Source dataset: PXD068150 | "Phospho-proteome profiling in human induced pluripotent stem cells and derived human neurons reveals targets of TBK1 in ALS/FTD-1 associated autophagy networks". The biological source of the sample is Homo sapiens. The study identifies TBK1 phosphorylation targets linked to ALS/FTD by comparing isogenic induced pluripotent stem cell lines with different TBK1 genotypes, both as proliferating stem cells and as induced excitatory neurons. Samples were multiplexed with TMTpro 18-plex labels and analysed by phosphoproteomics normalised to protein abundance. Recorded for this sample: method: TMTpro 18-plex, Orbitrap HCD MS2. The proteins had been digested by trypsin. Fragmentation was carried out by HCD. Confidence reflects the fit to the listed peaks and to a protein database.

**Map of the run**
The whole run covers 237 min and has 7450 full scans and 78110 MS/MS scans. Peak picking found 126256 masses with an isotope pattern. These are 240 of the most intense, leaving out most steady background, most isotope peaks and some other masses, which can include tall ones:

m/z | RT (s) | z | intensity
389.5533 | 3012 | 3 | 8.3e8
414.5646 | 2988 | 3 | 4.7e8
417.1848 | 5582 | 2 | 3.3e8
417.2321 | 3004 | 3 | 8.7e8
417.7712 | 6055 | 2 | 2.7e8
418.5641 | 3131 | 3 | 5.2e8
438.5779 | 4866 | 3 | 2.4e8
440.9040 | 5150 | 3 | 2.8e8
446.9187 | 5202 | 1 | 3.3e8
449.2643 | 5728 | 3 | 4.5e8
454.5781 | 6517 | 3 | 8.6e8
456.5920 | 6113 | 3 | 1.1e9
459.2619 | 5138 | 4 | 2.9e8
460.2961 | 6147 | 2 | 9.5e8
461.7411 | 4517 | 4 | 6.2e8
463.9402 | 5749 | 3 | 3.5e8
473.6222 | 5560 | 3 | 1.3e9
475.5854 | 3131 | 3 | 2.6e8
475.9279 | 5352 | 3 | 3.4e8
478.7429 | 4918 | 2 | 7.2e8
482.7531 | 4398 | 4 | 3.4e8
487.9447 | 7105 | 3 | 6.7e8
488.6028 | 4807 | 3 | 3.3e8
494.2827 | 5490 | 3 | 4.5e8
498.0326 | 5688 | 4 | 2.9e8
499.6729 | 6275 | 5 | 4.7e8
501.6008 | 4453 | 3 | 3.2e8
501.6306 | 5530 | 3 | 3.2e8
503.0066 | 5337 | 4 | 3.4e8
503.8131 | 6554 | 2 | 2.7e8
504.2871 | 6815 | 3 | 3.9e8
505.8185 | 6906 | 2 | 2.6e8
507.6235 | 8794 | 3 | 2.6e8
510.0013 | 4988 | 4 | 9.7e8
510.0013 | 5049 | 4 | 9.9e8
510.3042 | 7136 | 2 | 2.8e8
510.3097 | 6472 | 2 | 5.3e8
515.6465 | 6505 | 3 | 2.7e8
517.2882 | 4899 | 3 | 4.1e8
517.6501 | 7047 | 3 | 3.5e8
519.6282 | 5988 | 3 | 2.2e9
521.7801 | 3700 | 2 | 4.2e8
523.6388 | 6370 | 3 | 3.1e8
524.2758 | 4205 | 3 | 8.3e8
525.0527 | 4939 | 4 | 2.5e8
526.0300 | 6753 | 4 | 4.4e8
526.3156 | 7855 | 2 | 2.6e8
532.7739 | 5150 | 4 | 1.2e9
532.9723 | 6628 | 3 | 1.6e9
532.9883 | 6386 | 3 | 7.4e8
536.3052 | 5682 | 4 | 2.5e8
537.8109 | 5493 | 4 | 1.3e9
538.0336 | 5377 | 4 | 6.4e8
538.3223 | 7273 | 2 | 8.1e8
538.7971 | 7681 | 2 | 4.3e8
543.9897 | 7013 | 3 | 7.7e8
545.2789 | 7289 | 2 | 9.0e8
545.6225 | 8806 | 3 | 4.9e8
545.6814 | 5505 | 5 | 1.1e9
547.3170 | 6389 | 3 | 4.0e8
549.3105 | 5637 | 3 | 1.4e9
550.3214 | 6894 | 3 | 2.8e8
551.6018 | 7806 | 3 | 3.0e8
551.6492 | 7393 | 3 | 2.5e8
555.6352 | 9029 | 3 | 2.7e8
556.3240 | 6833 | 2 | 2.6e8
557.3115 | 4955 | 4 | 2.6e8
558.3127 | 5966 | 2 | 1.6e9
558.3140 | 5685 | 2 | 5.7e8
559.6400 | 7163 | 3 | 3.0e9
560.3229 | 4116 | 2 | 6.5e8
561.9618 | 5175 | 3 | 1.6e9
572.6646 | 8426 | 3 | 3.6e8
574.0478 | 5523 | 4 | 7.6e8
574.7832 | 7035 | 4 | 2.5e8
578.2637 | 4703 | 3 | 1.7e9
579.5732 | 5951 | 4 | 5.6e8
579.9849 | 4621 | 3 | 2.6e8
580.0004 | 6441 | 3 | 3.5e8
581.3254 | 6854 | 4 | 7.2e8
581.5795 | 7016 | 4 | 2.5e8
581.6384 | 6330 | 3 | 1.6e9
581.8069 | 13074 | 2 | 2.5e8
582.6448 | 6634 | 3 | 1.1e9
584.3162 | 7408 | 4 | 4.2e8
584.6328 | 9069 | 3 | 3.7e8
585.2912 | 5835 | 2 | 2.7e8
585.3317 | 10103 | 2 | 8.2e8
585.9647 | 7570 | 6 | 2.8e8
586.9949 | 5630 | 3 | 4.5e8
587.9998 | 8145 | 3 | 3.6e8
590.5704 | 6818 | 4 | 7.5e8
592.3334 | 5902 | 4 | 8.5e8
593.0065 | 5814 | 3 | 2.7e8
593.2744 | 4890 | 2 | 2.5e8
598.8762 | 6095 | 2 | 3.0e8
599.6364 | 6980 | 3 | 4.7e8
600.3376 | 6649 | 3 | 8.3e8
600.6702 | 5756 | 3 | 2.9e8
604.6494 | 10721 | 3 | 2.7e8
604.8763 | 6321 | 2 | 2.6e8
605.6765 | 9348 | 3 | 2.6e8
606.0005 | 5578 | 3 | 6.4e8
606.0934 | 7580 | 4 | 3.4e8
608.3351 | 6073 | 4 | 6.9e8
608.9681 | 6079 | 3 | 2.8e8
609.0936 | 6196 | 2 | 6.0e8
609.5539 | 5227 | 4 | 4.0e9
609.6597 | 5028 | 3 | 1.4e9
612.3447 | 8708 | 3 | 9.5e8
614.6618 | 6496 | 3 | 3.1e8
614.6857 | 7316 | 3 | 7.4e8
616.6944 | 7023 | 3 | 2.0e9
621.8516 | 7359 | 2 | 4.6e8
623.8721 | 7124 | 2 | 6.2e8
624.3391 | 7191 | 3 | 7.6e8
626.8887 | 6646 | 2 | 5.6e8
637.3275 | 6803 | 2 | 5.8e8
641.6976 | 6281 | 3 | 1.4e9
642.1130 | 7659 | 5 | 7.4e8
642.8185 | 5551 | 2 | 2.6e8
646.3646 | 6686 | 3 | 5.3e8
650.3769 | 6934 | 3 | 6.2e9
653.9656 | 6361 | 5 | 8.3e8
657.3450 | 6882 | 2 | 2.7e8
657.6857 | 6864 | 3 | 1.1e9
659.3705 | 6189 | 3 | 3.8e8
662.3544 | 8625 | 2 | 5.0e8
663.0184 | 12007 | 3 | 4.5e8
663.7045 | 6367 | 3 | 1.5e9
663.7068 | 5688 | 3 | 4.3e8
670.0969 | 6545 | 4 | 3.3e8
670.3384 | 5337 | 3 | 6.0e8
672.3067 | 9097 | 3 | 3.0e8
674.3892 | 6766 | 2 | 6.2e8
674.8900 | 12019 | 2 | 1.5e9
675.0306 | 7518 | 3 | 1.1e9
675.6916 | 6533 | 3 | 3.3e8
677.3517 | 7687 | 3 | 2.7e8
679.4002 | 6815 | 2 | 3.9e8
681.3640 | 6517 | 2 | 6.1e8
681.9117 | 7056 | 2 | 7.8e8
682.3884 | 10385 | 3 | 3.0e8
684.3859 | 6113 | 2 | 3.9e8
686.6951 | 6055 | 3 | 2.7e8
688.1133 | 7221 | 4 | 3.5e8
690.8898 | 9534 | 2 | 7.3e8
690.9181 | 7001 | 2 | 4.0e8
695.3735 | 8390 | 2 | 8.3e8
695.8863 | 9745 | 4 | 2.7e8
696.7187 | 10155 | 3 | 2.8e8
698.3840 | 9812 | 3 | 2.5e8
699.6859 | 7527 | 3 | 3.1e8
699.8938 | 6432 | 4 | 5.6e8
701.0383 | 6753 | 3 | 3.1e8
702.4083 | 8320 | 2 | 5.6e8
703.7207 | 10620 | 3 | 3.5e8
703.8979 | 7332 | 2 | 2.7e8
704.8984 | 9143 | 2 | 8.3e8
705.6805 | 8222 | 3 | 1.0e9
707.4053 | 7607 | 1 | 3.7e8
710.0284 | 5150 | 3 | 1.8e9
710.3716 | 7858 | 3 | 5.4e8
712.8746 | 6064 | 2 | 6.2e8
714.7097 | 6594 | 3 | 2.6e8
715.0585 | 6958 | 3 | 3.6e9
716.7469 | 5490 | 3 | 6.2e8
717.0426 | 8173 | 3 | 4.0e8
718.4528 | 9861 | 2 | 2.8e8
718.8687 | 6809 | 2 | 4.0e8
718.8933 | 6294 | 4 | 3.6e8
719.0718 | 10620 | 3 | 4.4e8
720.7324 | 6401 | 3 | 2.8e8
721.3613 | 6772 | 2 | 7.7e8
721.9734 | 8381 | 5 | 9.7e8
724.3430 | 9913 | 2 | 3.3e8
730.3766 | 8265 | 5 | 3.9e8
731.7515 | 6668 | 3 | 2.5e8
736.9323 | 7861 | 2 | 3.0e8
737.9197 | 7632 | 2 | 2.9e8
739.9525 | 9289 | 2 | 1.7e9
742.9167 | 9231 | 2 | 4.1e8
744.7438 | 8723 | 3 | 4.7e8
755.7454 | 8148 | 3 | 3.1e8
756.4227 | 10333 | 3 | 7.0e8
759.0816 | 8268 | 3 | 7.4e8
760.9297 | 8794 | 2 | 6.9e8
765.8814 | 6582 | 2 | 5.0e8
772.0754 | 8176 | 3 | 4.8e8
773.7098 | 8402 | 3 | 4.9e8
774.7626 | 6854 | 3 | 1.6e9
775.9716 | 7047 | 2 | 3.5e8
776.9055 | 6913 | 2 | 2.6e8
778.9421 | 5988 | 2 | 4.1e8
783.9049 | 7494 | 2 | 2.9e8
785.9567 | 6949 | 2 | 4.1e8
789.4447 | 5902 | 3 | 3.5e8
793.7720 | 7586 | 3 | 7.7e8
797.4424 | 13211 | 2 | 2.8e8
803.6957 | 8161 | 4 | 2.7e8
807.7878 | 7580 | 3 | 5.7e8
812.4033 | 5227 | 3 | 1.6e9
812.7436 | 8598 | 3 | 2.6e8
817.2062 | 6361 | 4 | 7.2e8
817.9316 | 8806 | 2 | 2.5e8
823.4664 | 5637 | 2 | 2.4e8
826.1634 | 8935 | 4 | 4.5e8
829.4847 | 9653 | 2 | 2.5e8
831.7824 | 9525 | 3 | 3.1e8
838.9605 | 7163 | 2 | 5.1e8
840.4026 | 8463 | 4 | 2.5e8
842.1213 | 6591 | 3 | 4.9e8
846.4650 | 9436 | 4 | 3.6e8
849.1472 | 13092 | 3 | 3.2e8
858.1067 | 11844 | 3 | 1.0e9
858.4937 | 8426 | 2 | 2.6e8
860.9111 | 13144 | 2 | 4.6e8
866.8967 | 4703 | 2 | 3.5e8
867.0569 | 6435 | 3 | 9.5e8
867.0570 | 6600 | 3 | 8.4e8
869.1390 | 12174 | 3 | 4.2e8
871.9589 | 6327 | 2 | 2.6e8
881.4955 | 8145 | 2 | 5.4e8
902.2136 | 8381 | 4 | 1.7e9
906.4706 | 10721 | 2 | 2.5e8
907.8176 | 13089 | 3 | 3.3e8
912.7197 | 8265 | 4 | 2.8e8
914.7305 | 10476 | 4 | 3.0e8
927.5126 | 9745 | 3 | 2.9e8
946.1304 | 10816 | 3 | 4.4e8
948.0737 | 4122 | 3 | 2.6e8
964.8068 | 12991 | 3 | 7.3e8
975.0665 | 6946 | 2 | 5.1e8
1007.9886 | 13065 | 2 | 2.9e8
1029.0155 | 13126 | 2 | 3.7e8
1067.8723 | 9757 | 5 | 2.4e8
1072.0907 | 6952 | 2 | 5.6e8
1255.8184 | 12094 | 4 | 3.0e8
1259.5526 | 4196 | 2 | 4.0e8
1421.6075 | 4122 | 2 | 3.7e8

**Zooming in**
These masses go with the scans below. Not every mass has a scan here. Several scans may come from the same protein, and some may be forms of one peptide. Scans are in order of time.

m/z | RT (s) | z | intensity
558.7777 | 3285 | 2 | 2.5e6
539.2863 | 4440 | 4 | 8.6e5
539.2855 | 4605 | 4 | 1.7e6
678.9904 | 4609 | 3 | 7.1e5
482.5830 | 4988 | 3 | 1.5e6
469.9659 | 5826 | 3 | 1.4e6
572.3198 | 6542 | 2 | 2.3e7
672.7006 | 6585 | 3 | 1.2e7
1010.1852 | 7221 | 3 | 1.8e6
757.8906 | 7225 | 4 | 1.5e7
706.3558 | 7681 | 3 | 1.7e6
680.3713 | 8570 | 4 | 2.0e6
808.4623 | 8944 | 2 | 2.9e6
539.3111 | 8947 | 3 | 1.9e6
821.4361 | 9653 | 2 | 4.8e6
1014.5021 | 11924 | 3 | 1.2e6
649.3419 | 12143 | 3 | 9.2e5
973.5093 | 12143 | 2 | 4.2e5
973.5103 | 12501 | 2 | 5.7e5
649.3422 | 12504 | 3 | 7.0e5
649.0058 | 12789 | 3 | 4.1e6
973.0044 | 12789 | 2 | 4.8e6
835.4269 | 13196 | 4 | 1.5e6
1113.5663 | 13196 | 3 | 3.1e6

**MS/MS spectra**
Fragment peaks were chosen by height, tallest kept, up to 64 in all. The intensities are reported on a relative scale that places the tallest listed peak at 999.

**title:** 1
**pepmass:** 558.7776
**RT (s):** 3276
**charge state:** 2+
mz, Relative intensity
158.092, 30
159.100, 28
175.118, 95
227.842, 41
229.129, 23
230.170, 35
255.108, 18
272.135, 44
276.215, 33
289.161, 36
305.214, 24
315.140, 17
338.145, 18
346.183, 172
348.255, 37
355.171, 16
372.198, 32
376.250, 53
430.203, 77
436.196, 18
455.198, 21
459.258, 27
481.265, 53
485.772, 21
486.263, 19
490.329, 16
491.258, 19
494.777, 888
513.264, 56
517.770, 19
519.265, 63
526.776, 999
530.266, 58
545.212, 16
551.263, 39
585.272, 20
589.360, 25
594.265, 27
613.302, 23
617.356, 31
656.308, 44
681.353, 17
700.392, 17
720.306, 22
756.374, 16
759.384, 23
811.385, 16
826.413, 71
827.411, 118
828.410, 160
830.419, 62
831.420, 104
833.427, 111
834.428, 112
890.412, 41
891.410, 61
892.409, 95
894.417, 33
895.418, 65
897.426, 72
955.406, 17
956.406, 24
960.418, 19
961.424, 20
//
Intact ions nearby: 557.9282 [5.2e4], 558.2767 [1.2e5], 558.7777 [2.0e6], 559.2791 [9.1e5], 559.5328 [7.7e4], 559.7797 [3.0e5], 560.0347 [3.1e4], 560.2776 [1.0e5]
Top hit: [TMTpro]-AM[Oxidation]GTM[Oxidation]NR
Probability correct: 90%
Interpreted peaks: {"y1-NH3": 158.09, "y1": 175.12, "y2-NH3": 272.14, "y2": 289.16, "intact tag": 305.21, "a1": 348.26, "y3-CH4SO": 372.20, "b1": 376.25, "y3": 436.20, "precursor-CH4SO^2": 526.78, "y5-CH4SO": 530.27, "y5": 594.27, "b4-CH4SO": 617.36, "b4": 681.35}

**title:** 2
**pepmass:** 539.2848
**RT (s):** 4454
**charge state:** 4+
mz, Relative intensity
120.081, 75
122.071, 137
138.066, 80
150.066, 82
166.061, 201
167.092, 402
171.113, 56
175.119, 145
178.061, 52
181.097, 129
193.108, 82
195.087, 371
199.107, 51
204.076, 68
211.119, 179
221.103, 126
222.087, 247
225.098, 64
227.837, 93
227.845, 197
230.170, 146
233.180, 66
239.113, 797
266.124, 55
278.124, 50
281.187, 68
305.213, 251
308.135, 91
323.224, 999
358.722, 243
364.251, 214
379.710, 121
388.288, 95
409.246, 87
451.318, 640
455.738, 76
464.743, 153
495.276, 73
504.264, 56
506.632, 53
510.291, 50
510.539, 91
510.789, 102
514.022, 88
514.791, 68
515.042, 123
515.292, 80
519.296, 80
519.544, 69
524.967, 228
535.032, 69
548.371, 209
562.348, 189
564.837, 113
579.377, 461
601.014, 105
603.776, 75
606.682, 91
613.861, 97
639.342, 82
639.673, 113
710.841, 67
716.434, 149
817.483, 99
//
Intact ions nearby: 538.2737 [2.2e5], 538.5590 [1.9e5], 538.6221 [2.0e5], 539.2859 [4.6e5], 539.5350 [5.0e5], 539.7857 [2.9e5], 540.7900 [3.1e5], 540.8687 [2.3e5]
Top hit: [TMTpro]-THSAGTS[Phospho]PTITHQK[TMTpro]
Probability correct: 65%
Close rivals: [TMTpro]-THSAGT[Phospho]SPTITHQK[TMTpro], 10%; [TMTpro]-T[Phospho]HSAGTSPTITHQK[TMTpro], 5%; [TMTpro]-THS[Phospho]AGTSPTITHQK[TMTpro], 5%
The fragments leave the site open.
Interpreted peaks for the leading candidate: {"intact tag": 305.21, "y3^2": 358.72, "b5^2": 379.71, "y4^2": 409.25, "y1": 451.32, "b7-H3PO4^2": 464.74, "precursor-H3PO4^4": 514.79, "precursor-H3PO4^4 isotope": 515.04, "precursor-H3PO4^4 2nd isotope": 515.29, "precursor-NH3^4": 535.03, "y2-NH3": 562.35, "y7^2": 564.84, "y2": 579.38, "b9-H2O^2": 603.78, "b11-H2O^2": 710.84, "y3": 716.43, "y4": 817.48}

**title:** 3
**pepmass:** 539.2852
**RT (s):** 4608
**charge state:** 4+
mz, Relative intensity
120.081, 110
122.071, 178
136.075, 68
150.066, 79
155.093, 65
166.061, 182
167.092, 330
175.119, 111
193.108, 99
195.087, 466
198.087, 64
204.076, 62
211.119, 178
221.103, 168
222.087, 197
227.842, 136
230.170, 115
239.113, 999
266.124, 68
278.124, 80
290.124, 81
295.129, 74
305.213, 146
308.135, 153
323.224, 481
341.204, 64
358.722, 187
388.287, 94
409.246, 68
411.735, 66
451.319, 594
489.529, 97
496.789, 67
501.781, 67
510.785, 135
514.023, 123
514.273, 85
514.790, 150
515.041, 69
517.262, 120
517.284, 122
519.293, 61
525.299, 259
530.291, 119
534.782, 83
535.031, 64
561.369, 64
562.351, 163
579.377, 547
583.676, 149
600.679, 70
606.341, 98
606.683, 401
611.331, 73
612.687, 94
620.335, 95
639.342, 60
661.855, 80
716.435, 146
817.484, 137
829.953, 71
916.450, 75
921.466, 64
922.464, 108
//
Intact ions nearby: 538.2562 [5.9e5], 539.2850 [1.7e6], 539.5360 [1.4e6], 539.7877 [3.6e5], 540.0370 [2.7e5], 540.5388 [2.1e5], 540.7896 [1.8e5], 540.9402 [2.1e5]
Top hit: [TMTpro]-THSAGTS[Phospho]PTITHQK[TMTpro]
Probability correct: 35%
Close rivals: [TMTpro]-T[Phospho]HSAGTSPTITHQK[TMTpro], 25%; [TMTpro]-THS[Phospho]AGTSPTITHQK[TMTpro], 20%; [TMTpro]-THSAGT[Phospho]SPTITHQK[TMTpro], 5%
The fragments leave the site open.
Interpreted peaks for the leading candidate: {"intact tag": 305.21, "y3^2": 358.72, "y4^2": 409.25, "y1": 451.32, "precursor-H3PO4^4": 514.79, "precursor-H3PO4^4 isotope": 515.04, "precursor-H2O^4": 534.78, "precursor-NH3^4": 535.03, "y2-H2O": 561.37, "y2-NH3": 562.35, "y2": 579.38, "b10-H3PO4^2": 620.34, "y3": 716.44, "y4": 817.48}

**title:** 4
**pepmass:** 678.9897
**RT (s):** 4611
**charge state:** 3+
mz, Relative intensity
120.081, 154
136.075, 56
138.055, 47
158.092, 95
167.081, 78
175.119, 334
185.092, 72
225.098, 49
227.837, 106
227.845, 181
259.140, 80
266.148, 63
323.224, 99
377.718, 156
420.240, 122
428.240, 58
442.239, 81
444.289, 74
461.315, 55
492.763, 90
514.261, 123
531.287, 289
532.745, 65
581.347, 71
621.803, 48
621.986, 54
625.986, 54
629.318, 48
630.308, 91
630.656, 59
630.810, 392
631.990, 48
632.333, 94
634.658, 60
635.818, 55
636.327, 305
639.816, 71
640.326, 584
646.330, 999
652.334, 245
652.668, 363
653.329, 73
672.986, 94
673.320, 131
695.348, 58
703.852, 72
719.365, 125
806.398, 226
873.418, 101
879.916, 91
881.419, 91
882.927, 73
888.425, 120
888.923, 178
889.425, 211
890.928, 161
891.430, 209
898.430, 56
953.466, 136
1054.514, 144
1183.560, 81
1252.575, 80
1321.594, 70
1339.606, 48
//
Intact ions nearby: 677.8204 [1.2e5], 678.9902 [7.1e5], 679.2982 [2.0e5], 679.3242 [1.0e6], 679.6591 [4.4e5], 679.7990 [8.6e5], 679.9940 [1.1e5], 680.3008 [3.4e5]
Top hit: [TMTpro]-RHSS[Phospho]ETFSSTPSATR
Probability correct: 90%
Close rivals: [TMTpro]-RHS[Phospho]SETFSSTPSATR, 5%
The fragments leave the site open.
Interpreted peaks for the leading candidate: {"imm F": 120.08, "y1-NH3": 158.09, "internal PS-H2O": 167.08, "y1": 175.12, "internal PS": 185.09, "internal HS": 225.10, "y2-NH3": 259.14, "y5^2": 266.15, "b4-H3PO4^2": 377.72, "b5-H3PO4^2": 442.24, "b1": 461.32, "b6-H3PO4^2": 492.76, "y5-NH3": 514.26, "y5": 531.29, "b6-H2O^2": 532.75, "b2-NH3": 581.35, "y6": 632.33, "precursor-H3PO4^3": 646.33, "b9-H3PO4^2": 653.33, "precursor-H2O^3": 672.99, "precursor-NH3^3": 673.32, "b10-H3PO4^2": 703.85, "y7": 719.37, "y8": 806.40, "y9": 953.47, "y10": 1054.51, "y11": 1183.56, "y12-H3PO4": 1252.58, "y13-H3PO4": 1339.61}

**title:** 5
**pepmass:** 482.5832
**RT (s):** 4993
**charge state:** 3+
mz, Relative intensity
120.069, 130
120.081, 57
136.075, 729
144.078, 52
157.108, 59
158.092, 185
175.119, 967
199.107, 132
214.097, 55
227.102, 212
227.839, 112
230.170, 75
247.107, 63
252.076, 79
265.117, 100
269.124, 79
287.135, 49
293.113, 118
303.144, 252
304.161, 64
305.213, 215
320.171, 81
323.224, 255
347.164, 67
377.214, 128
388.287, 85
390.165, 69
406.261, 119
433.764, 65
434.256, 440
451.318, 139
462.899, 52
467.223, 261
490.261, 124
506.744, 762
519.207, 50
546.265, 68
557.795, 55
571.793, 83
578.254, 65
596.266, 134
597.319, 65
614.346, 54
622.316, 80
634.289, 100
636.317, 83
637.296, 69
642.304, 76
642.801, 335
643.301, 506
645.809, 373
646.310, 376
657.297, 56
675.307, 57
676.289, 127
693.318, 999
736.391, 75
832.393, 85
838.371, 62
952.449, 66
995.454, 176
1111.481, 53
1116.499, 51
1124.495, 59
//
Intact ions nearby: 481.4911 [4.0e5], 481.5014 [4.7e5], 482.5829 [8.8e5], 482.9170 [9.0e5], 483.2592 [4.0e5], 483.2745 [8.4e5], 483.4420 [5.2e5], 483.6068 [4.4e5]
Top hit: [TMTpro]-EYRPEYER
Probability correct: 99%
Interpreted peaks: {"imm Y": 136.08, "y1-H2O": 157.11, "y1-NH3": 158.09, "y1": 175.12, "internal PE-CO": 199.11, "internal PE": 227.10, "internal EY-CO": 265.12, "y2-NH3": 287.14, "internal EY": 293.11, "y2": 304.16, "intact tag": 305.21, "internal YR": 320.17, "y5^2": 347.16, "b3^2": 377.21, "internal PEY": 390.17, "a1": 406.26, "b1": 434.26, "y3": 467.22, "b5^2": 490.26, "y7^2": 506.74, "internal PEYE": 519.21, "internal YRPE": 546.27, "b6^2": 571.79, "y4-H2O": 578.25, "y4": 596.27, "b2": 597.32, "b7^2": 636.32, "y5-H2O": 675.31, "y5-NH3": 676.29, "y5": 693.32, "b3-NH3": 736.39, "y6-NH3": 832.39, "y7-NH3": 995.45}

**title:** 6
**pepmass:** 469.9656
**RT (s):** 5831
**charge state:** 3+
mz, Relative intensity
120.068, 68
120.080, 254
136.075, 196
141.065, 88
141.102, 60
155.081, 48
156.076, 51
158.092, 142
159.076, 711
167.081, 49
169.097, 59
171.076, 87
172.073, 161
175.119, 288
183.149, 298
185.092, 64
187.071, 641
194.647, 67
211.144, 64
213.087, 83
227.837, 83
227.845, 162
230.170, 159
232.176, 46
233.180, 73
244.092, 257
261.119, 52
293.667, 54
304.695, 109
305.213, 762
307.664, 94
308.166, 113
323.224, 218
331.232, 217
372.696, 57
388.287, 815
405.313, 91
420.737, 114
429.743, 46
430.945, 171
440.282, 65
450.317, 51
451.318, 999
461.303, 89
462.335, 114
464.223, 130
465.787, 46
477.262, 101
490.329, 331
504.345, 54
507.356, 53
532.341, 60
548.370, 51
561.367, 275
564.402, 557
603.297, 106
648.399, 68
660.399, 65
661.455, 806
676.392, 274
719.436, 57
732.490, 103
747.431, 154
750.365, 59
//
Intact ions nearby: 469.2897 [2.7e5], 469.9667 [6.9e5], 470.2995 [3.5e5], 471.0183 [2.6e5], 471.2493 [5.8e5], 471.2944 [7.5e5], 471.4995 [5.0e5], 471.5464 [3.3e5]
Top hit: DAGK[TMTpro]APLK[TMTpro]
Probability correct: 99%
Interpreted peaks: {"a2": 159.08, "b2": 187.07, "b3": 244.09, "intact tag": 305.21, "y3^2": 331.23, "y1": 451.32, "internal AGK[TMTpro]": 561.37, "y2": 564.40, "a4": 648.40, "y3": 661.46, "b4": 676.39, "a5": 719.44, "y4": 732.49, "b5": 747.43}

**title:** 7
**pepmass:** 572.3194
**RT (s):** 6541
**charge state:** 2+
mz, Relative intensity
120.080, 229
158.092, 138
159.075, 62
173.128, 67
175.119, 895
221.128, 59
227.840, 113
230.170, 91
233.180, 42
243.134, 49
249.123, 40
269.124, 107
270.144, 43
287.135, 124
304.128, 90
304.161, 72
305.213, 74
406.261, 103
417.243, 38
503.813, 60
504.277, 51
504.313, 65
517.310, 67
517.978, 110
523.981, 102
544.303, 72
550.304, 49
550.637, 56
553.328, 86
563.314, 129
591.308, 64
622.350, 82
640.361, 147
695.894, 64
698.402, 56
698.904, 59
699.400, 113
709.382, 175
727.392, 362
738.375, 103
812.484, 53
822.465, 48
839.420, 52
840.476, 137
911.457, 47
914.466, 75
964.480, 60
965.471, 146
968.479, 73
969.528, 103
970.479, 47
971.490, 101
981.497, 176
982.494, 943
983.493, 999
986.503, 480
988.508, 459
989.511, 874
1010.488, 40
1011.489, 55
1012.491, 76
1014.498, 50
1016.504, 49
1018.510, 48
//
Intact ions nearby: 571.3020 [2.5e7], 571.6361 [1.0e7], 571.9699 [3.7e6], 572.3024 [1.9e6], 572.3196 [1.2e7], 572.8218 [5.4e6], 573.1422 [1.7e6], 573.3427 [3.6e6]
Top hit: [TMTpro]-TFSSIER
Probability correct: 99%
Interpreted peaks: {"imm F": 120.08, "y1-NH3": 158.09, "y1": 175.12, "y2-NH3": 287.14, "y2": 304.16, "intact tag": 305.21, "b1": 406.26, "y3": 417.24, "y4": 504.28, "b2": 553.33, "precursor-H2O^2": 563.31, "y5": 591.31, "b3-H2O": 622.35, "b3": 640.36, "a4": 699.40, "b4-H2O": 709.38, "b4": 727.39, "y6": 738.38, "a5": 812.48, "b5-H2O": 822.47, "b5": 840.48}

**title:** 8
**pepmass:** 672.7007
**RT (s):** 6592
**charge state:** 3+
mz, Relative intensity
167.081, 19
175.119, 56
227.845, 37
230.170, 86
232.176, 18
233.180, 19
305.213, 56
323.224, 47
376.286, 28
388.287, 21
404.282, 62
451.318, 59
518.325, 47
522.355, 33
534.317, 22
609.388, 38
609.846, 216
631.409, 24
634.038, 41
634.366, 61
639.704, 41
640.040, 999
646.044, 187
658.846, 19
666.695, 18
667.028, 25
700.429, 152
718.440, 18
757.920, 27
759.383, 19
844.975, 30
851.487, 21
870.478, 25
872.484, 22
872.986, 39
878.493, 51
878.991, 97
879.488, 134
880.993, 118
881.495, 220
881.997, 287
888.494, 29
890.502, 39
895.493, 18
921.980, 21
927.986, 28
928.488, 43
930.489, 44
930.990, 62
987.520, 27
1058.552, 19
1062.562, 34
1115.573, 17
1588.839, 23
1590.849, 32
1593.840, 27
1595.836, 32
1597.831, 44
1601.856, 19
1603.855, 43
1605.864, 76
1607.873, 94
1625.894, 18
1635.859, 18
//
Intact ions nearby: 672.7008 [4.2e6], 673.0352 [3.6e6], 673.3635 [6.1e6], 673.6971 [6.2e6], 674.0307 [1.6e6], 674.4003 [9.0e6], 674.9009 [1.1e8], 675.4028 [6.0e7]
Top hit: [TMTpro]-VNLS[Phospho]PNRNQSAK[TMTpro]
Probability correct: 99%
Interpreted peaks: {"intact tag": 305.21, "a1": 376.29, "b1": 404.28, "y1": 451.32, "b2": 518.33, "y2": 522.36, "b7-H3PO4^2": 534.32, "y3": 609.39, "y8^2": 609.85, "b3": 631.41, "precursor-H3PO4^3": 640.04, "precursor-H2O^3": 666.70, "precursor-NH3^3": 667.03, "b4-H3PO4": 700.43, "y11-H3PO4^2": 757.92, "y5": 851.49}

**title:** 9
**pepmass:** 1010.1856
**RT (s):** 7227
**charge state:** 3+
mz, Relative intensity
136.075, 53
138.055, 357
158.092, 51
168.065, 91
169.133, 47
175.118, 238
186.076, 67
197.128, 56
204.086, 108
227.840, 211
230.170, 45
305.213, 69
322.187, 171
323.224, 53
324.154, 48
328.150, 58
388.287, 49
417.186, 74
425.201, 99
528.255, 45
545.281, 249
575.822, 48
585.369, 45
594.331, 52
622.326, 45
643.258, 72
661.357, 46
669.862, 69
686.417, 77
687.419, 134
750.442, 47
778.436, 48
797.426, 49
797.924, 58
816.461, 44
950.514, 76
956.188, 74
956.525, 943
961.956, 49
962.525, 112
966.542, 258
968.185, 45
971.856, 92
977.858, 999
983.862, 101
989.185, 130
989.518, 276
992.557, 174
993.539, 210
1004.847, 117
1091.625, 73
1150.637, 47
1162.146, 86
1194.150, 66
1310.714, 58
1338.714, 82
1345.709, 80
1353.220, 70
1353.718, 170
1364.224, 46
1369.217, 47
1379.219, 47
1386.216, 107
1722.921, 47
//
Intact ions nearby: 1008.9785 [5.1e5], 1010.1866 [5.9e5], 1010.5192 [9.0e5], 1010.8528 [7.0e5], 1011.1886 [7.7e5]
Top hit: [TMTpro]-SRTESITATSPASM[Oxidation]VGGK[TMTpro]PGS[Phospho]FR
Probability correct: 90%
Interpreted peaks: {"y1-NH3": 158.09, "y1": 175.12, "intact tag": 305.21, "y2": 322.19, "y5-H3PO4": 545.28, "b8^2": 575.82, "y5": 643.26, "b10^2": 669.86, "a4": 750.44, "b4": 778.44, "b13^2": 797.43, "b13^2 isotope": 797.92, "y8-H3PO4": 1091.63, "b8": 1150.64, "a10": 1310.71, "b10": 1338.71}

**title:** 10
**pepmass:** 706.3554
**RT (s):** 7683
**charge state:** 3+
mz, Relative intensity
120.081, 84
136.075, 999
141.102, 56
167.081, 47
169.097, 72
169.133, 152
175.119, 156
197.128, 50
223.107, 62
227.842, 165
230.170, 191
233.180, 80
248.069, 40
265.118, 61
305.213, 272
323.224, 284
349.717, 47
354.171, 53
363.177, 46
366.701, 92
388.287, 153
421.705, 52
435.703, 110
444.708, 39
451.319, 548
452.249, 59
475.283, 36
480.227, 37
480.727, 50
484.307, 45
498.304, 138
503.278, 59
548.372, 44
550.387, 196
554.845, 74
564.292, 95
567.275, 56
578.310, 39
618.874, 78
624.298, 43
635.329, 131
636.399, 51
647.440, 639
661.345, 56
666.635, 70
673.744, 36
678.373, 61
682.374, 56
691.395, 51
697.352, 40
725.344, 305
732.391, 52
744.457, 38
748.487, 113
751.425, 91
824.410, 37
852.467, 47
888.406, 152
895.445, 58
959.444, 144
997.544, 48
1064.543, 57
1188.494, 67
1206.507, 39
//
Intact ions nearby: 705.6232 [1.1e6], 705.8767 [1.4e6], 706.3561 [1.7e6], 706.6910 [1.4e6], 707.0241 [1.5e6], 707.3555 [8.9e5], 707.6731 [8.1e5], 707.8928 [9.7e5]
Top hit: [TMTpro]-M[Oxidation]DGTYAC[Carbamidomethyl]SYTPVK[TMTpro]
Probability correct: 99%
Interpreted peaks: {"imm Y": 136.08, "internal PV-CO": 169.13, "internal PV": 197.13, "internal C[Carbamidomethyl]S": 248.07, "internal TY": 265.12, "intact tag": 305.21, "y1": 451.32, "b1": 452.25, "b2-CH4SO": 503.28, "y2": 550.39, "b2": 567.28, "b3": 624.30, "y3": 647.44, "b4-CH4SO": 661.35, "a4": 697.35, "b4": 725.34, "y4": 748.49, "y12-H2O^2": 824.41, "b5": 888.41, "b6-CH4SO": 895.45, "b6": 959.44, "b8-H2O": 1188.49, "b8": 1206.51}

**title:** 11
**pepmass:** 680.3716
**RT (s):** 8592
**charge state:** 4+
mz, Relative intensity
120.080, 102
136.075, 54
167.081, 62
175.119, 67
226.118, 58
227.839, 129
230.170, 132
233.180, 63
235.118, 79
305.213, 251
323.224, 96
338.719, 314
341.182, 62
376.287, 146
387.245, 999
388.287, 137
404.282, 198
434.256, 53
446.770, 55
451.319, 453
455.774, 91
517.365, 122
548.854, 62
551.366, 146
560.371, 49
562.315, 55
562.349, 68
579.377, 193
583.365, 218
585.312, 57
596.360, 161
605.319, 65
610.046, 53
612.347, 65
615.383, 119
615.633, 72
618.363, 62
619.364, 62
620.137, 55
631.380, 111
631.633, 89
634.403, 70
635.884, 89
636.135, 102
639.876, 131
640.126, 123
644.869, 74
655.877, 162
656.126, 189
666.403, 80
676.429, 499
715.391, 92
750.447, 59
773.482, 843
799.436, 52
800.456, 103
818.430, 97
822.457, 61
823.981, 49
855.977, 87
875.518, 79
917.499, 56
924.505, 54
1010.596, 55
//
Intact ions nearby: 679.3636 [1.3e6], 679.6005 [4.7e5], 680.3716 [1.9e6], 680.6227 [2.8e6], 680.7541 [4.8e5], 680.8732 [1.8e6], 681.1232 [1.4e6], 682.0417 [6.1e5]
Top hit: [TMTpro]-VLM[Oxidation]K[TMTpro]S[Phospho]PS[Phospho]PALHPPQK[TMTpro]
Probability correct: 99%
Interpreted peaks: {"internal PQ": 226.12, "internal HP": 235.12, "intact tag": 305.21, "y3^2": 338.72, "a1": 376.29, "y4^2": 387.25, "b1": 404.28, "y1": 451.32, "y5^2": 455.77, "b2": 517.37, "b4^2": 548.85, "y2-NH3": 562.35, "y2": 579.38, "b5-H3PO4^2": 583.37, "y8^2": 596.36, "precursor-H3PO4^4": 655.88, "precursor-H3PO4^4 isotope": 656.13, "y3": 676.43, "b7-H3PO4^2": 715.39, "y4": 773.48, "b9-H3PO4^2": 799.44, "b10-H3PO4^2": 855.98, "b11-H3PO4^2": 924.51}

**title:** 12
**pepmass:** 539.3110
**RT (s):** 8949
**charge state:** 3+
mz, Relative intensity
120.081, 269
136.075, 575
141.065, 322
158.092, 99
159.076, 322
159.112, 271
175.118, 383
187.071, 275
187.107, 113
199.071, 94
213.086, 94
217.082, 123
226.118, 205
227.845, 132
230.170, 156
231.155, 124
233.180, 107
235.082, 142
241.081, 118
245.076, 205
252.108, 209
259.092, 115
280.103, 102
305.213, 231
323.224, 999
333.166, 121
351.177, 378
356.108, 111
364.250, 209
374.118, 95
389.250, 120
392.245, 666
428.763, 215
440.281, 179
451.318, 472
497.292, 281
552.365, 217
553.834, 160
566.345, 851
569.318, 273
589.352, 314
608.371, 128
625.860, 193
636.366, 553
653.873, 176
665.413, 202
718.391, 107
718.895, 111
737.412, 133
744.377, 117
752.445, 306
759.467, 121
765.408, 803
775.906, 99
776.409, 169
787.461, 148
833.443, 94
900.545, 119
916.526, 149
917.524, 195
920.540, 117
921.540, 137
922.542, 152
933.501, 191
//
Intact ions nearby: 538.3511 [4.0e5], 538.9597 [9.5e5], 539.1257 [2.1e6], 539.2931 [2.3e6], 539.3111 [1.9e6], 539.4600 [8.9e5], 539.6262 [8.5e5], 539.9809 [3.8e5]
Top hit: [TMTpro]-SPFEVSVDK[TMTpro]
Probability correct: 99%
Interpreted peaks: {"imm F": 120.08, "intact tag": 305.21, "a1": 364.25, "b1": 392.25, "y1": 451.32, "y2": 566.35, "a3": 608.37, "b3": 636.37, "y3": 665.41, "a4": 737.41, "y4": 752.45, "b4": 765.41, "b6-H2O": 933.50}

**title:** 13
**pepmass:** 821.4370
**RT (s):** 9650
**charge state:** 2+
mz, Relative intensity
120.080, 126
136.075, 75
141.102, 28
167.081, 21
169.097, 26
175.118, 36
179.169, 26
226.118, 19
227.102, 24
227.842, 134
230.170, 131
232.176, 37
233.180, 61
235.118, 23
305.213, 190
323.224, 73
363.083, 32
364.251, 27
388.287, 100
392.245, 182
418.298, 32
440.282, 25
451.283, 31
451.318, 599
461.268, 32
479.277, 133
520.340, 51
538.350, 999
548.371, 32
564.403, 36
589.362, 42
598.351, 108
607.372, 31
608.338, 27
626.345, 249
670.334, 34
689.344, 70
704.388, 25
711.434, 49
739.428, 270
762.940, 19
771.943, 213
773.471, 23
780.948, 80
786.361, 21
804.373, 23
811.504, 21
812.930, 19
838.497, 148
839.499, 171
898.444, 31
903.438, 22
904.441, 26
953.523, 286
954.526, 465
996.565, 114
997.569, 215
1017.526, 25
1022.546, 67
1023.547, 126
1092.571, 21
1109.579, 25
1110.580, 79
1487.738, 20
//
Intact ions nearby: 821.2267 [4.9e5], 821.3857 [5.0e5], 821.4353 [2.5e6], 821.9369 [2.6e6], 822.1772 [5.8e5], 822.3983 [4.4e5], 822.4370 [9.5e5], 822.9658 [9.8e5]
Top hit: [TMTpro]-SSFLVDC[Trioxidation]SK[TMTpro]
Probability correct: 90%
Interpreted peaks: {"imm F": 120.08, "intact tag": 305.21, "a1": 364.25, "b1": 392.25, "a2": 451.28, "y1": 451.32, "b2-H2O": 461.27, "b2": 479.28, "y2-H2O": 520.34, "y2": 538.35, "a3": 598.35, "b3-H2O": 608.34, "b3": 626.35, "y3": 689.34, "a4": 711.43, "b4": 739.43, "y4-H2O": 786.36, "y4": 804.37, "b5": 838.50, "y5": 903.44, "b6": 953.52}

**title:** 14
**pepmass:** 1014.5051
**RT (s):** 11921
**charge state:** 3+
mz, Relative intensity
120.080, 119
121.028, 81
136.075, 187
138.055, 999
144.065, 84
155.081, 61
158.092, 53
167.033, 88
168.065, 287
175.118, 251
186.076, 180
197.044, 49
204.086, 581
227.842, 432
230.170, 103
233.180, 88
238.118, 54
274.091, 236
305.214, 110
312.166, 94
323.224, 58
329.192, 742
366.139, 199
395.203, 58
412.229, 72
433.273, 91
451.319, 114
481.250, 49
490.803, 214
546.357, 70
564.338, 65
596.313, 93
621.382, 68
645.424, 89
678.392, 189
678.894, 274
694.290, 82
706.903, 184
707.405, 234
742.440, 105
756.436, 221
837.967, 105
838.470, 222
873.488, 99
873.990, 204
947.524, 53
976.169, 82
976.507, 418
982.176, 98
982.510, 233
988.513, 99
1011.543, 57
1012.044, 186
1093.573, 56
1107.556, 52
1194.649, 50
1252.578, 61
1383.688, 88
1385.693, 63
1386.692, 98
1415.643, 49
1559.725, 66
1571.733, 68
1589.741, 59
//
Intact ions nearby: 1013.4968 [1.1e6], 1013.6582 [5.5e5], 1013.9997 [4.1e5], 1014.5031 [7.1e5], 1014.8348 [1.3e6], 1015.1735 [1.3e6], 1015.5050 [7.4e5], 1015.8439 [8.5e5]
Top hit: [TMTpro]-QK[TMTpro]DFLDGVYAFEYYPST[Phospho]PGR
Probability correct: 95%
Close rivals: [TMTpro]-QK[TMTpro]DFLDGVYAFEYYPS[Phospho]TPGR, 5%
The fragments leave the site open.
Interpreted peaks for the leading candidate: {"imm F": 120.08, "imm Y": 136.08, "y1-NH3": 158.09, "y1": 175.12, "intact tag": 305.21, "y3-NH3": 312.17, "y3": 329.19, "y4-H3PO4": 412.23, "b1": 433.27, "b3^2": 490.80, "b4^2": 564.34, "y6-H3PO4": 596.31, "b6^2": 678.39, "b6^2 isotope": 678.89, "y6": 694.29, "b7^2": 706.90, "b7^2 isotope": 707.41, "b8^2": 756.44, "b9^2": 837.97, "b10^2": 873.49, "b10^2 isotope": 873.99, "b12^2": 1011.54}

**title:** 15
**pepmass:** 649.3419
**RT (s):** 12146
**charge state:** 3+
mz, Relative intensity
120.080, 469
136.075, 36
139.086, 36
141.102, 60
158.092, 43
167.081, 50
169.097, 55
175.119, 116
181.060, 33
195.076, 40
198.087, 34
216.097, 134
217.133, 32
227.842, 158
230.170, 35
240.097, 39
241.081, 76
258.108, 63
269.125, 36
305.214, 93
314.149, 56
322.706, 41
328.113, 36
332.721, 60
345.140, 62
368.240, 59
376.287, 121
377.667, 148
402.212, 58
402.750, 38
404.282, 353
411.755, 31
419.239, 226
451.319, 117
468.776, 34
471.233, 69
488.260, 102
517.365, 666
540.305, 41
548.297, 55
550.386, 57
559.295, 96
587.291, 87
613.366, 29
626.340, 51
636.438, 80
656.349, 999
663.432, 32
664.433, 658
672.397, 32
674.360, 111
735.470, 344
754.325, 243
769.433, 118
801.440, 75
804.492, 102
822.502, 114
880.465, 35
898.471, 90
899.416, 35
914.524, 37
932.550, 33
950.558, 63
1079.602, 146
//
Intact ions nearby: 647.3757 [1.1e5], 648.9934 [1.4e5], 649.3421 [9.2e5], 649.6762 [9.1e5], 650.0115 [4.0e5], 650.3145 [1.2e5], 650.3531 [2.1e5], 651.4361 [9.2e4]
Top hit: [TMTpro]-VLFASQEIPAS[Phospho]PFR
Probability correct: 99%
Interpreted peaks: {"imm F": 120.08, "internal PA-CO": 141.10, "y1-NH3": 158.09, "internal PA": 169.10, "y1": 175.12, "internal SQ-H2O": 198.09, "internal SQ": 216.10, "internal QE-H2O": 240.10, "internal QE": 258.11, "intact tag": 305.21, "internal SQE": 345.14, "a1": 376.29, "y6^2": 377.67, "y3-NH3": 402.21, "b1": 404.28, "y3": 419.24, "y4-H3PO4": 488.26, "b2": 517.37, "y5-H3PO4": 559.30, "a3": 636.44, "y6-H3PO4": 656.35, "b3": 664.43, "b4": 735.47, "y6": 754.33, "y7-H3PO4": 769.43, "b5-H2O": 804.49, "b5": 822.50, "y8-H3PO4": 898.47, "b6-H2O": 932.55, "b6": 950.56, "b7": 1079.60}

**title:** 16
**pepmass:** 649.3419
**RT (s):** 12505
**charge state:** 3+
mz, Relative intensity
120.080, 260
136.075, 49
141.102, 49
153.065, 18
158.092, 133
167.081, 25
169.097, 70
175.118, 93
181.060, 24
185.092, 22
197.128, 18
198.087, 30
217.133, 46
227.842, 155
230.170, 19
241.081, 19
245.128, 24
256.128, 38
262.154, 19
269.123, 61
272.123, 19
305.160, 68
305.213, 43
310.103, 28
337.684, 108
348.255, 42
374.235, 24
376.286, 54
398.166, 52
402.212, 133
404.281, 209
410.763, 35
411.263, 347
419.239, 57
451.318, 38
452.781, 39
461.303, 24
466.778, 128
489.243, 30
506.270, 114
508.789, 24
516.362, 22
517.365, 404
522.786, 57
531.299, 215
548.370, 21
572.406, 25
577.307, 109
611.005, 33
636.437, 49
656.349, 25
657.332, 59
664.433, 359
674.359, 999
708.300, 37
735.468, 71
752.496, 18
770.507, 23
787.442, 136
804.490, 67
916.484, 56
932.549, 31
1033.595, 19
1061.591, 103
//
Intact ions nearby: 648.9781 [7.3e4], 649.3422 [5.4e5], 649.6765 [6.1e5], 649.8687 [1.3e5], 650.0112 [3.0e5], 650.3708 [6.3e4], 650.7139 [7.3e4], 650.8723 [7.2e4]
Same precursor as scan 15, but 6 min later. A modification may sit on another residue here, which would move the fragments between the two sites. The peaks in common include that scan's b1, b2, b3, b4, y1 and y3.
Top hit: [TMTpro]-VLFAS[Phospho]QEIPASPFR
Probability correct: 99%
Interpreted peaks: {"imm F": 120.08, "internal PA-CO": 141.10, "y1-NH3": 158.09, "internal SP-H2O": 167.08, "internal PA": 169.10, "y1": 175.12, "internal SP": 185.09, "y4-NH3^2": 245.13, "internal PAS": 256.13, "y2-NH3": 305.16, "intact tag": 305.21, "y6^2": 337.68, "a1": 376.29, "y3-NH3": 402.21, "b1": 404.28, "y3": 419.24, "y4-NH3": 489.24, "y4": 506.27, "b2": 517.37, "y5": 577.31, "a3": 636.44, "y6-H2O": 656.35, "y6-NH3": 657.33, "b3": 664.43, "y6": 674.36, "b4": 735.47, "y7": 787.44, "b5-H3PO4": 804.49, "y8": 916.48, "b6-H3PO4": 932.55, "b7-H3PO4": 1061.59}

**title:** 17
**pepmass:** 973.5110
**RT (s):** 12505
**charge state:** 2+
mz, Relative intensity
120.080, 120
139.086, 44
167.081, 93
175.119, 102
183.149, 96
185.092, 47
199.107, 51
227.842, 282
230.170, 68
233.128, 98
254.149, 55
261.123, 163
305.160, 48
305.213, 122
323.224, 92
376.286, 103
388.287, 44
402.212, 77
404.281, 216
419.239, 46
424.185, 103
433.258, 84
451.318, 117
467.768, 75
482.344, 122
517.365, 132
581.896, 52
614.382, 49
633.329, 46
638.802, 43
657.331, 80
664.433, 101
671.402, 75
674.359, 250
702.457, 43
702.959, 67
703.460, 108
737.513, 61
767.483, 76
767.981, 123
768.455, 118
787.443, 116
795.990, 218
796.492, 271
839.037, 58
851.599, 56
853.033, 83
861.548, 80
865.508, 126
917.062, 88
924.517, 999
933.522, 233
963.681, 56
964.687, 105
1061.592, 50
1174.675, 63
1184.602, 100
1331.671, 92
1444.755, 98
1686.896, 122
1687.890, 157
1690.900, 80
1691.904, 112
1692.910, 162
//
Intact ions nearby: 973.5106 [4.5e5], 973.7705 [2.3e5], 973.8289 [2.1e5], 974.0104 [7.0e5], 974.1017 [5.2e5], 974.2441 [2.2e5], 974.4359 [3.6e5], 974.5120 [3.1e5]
The same neutral mass as scan 15, in a different charge state, but 6 min later. A modification may sit on another residue here, which would move the fragments between the two sites. Recurring here: that scan's b1, b2, b3, y1 and y3.
Top hit: [TMTpro]-VLFAS[Phospho]QEIPASPFR
Probability correct: 99%
Interpreted peaks: {"imm F": 120.08, "y1": 175.12, "y2-NH3": 305.16, "intact tag": 305.21, "a1": 376.29, "y3-NH3": 402.21, "b1": 404.28, "y3": 419.24, "b2": 517.37, "y6-NH3": 657.33, "b3": 664.43, "y6": 674.36, "y7": 787.44, "precursor-H3PO4^2": 924.52, "b7-H3PO4": 1061.59, "b8-H3PO4": 1174.68, "y11-H3PO4": 1184.60, "y12-H3PO4": 1331.67, "y13-H3PO4": 1444.76}

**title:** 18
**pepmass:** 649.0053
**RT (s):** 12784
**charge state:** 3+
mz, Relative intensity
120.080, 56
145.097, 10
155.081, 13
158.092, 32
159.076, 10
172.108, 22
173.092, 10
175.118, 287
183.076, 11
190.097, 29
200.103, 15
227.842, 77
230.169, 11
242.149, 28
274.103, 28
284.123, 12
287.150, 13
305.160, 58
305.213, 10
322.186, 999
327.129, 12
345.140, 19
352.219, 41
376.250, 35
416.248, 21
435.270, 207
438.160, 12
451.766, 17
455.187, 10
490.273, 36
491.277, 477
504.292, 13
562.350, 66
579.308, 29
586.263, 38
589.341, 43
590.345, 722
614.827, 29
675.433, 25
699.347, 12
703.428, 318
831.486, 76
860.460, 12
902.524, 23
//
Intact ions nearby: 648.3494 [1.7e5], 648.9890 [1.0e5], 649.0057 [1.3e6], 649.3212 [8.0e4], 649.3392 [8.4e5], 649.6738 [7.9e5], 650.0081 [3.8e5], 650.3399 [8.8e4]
Top hit: [TMTpro]-ADVIQATGDAIC[Trioxidation]IFR
Probability correct: 90%
Interpreted peaks: {"imm F": 120.08, "internal AT-CO": 145.10, "internal AT-H2O": 155.08, "y1-NH3": 158.09, "internal TG": 159.08, "internal QA-CO": 172.11, "internal AT": 173.09, "y1": 175.12, "internal QA": 200.10, "internal IQ": 242.15, "internal TGD": 274.10, "y2-NH3": 305.16, "intact tag": 305.21, "y2": 322.19, "internal ATGD": 345.14, "b1": 376.25, "y3": 435.27, "b2": 491.28, "a3": 562.35, "y4": 586.26, "b3": 590.35, "a4": 675.43, "y5": 699.35, "b4": 703.43, "b5": 831.49, "b6": 902.52}

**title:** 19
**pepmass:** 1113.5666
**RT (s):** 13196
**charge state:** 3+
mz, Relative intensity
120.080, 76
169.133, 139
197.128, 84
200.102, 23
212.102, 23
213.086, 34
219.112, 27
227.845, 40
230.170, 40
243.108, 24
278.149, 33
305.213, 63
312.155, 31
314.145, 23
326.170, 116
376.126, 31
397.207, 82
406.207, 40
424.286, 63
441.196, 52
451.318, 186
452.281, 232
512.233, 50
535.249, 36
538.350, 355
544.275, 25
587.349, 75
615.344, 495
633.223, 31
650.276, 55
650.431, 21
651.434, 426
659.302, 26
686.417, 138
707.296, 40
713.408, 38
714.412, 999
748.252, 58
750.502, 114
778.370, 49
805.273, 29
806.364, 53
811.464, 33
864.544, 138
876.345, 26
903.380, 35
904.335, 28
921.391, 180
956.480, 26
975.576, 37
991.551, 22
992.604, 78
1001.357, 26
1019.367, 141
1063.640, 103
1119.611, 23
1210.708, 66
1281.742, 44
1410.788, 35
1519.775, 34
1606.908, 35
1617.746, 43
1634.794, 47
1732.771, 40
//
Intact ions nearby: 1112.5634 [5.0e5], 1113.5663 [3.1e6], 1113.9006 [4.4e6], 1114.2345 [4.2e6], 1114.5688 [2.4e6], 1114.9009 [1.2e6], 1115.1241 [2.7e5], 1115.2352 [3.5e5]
Top hit: [TMTpro]-FYVPPT[Phospho]QEDGVDPVEAFAQNVLSK[TMTpro]
Probability correct: 99%
Interpreted peaks: {"imm F": 120.08, "internal VP-CO": 169.13, "internal VP": 197.13, "internal AQ": 200.10, "internal DP": 213.09, "internal AF": 219.11, "internal QN": 243.11, "intact tag": 305.21, "internal VDP": 312.16, "internal AQN": 314.15, "internal PVE": 326.17, "internal PPT[Phospho]": 376.13, "internal PVEA": 397.21, "a1": 424.29, "internal DPVE": 441.20, "y1": 451.32, "b1": 452.28, "y2": 538.35, "internal PVEAF": 544.28, "a2": 587.35, "b2": 615.34, "internal PPT[Phospho]QE": 633.22, "y3": 651.43, "a3": 686.42, "b3": 714.41, "internal PPT[Phospho]QED": 748.25, "y4": 750.50, "b4": 811.46, "y5": 864.54, "y6-NH3": 975.58, "b6-H3PO4": 991.55, "y6": 992.60, "y7": 1063.64, "b7-H3PO4": 1119.61, "y8": 1210.71, "y9": 1281.74, "y10": 1410.79, "b11-H3PO4": 1519.78, "y12": 1606.91, "b11": 1617.75, "b12-H3PO4": 1634.79, "b12": 1732.77}

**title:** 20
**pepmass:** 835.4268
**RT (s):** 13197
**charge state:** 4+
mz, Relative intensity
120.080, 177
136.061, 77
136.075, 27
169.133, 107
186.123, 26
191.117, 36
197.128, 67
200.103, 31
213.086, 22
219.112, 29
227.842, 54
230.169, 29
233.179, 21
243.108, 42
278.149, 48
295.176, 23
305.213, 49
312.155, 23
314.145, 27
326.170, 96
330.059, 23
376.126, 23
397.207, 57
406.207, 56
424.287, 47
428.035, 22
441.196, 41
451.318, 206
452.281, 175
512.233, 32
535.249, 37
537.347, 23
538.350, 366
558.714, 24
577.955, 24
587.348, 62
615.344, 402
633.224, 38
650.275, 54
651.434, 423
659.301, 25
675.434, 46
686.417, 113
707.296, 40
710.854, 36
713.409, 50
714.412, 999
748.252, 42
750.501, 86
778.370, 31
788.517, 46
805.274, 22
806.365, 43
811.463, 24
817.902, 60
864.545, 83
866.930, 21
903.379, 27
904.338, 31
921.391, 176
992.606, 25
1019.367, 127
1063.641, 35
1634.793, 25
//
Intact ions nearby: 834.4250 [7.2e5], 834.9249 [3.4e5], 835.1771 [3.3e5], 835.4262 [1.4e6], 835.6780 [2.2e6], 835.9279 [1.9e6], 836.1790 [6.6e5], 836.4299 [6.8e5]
The same neutral mass as scan 19, at another charge and at about the same time. The peaks in common include that scan's b4, y1, y2, y3, y4, y5, y6 and y7.
Top hit: [TMTpro]-FYVPPT[Phospho]QEDGVDPVEAFAQNVLSK[TMTpro]
Probability correct: 99%
Interpreted peaks: {"imm F": 120.08, "imm Y": 136.08, "internal VP-CO": 169.13, "internal AF-CO": 191.12, "internal VP": 197.13, "internal AQ": 200.10, "internal DP": 213.09, "internal AF": 219.11, "internal QN": 243.11, "intact tag": 305.21, "internal VDP": 312.16, "internal AQN": 314.15, "internal PVE": 326.17, "internal PPT[Phospho]": 376.13, "internal PVEA": 397.21, "a1": 424.29, "internal DPVE": 441.20, "y1": 451.32, "b1": 452.28, "y2": 538.35, "a2": 587.35, "b2": 615.34, "internal PPT[Phospho]QE": 633.22, "y3": 651.43, "a3": 686.42, "b3": 714.41, "internal PPT[Phospho]QED": 748.25, "y4": 750.50, "b4": 811.46, "y5": 864.55, "y6": 992.61, "y7": 1063.64, "b12-H3PO4": 1634.79}

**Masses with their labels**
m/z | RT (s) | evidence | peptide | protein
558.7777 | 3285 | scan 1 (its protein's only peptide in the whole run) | [TMTpro]-AM[Oxidation]GTM[Oxidation]NR | CHMP2A (rests on one peptide)
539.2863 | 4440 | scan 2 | [TMTpro]-THSAGTS[Phospho]PTITHQK[TMTpro] (site uncertain) | IRS1
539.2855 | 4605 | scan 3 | [TMTpro]-THSAGTS[Phospho]PTITHQK[TMTpro] (site uncertain) | IRS1
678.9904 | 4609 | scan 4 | [TMTpro]-RHSS[Phospho]ETFSSTPSATR (site uncertain) | IRS1
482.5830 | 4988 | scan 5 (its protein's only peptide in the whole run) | [TMTpro]-EYRPEYER | GPN1 (rests on one peptide)
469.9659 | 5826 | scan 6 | DAGK[TMTpro]APLK[TMTpro] | FLNB
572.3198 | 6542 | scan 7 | [TMTpro]-TFSSIER | SSRP1
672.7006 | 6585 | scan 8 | [TMTpro]-VNLS[Phospho]PNRNQSAK[TMTpro] | IRS1
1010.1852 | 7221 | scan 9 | [TMTpro]-SRTESITATSPASM[Oxidation]VGGK[TMTpro]PGS[Phospho]FR | IRS1
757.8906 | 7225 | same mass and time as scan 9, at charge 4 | [TMTpro]-SRTESITATSPASM[Oxidation]VGGK[TMTpro]PGS[Phospho]FR | IRS1
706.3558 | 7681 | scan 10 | [TMTpro]-M[Oxidation]DGTYAC[Carbamidomethyl]SYTPVK[TMTpro] | FLNB
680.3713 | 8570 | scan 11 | [TMTpro]-VLM[Oxidation]K[TMTpro]S[Phospho]PS[Phospho]PALHPPQK[TMTpro] | YTHDC2
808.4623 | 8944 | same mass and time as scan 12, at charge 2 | [TMTpro]-SPFEVSVDK[TMTpro] | FLNB
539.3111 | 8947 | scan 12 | [TMTpro]-SPFEVSVDK[TMTpro] | FLNB
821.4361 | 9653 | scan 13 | [TMTpro]-SSFLVDC[Trioxidation]SK[TMTpro] | FLNB
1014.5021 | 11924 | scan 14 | [TMTpro]-QK[TMTpro]DFLDGVYAFEYYPST[Phospho]PGR (site uncertain) | FLNB
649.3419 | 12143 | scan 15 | [TMTpro]-VLFASQEIPAS[Phospho]PFR | FLNB
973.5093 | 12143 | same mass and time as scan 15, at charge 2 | [TMTpro]-VLFASQEIPAS[Phospho]PFR | FLNB
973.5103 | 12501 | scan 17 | [TMTpro]-VLFAS[Phospho]QEIPASPFR | FLNB
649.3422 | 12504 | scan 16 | [TMTpro]-VLFAS[Phospho]QEIPASPFR | FLNB
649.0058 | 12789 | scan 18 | [TMTpro]-ADVIQATGDAIC[Trioxidation]IFR | SSRP1
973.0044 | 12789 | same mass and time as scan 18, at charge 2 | [TMTpro]-ADVIQATGDAIC[Trioxidation]IFR | SSRP1
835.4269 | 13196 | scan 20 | [TMTpro]-FYVPPT[Phospho]QEDGVDPVEAFAQNVLSK[TMTpro] | SSRP1
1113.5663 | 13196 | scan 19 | [TMTpro]-FYVPPT[Phospho]QEDGVDPVEAFAQNVLSK[TMTpro] | SSRP1

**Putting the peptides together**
- Scans 2, 3, 4, 8 and 9: 4 peptides of Insulin receptor substrate 1 (IRS1, P35568). These scans cover residues 303-325, 525-538, 1075-1086 and 1098-1112 of its 1242 residues.
- Scans 6, 10, 12, 13, 14, 15, 16 and 17: 6 peptides of Filamin-B (FLNB, O75369). These scans cover residues 341-349, 503-522, 674-681, 700-712, 823-836 and 2531-2539 of its 2602 residues.
- Scans 7, 18, 19 and 20: 3 peptides of FACT complex subunit SSRP1 (SSRP1, Q08945). These scans cover residues 165-203 and 402-408 of its 709 residues.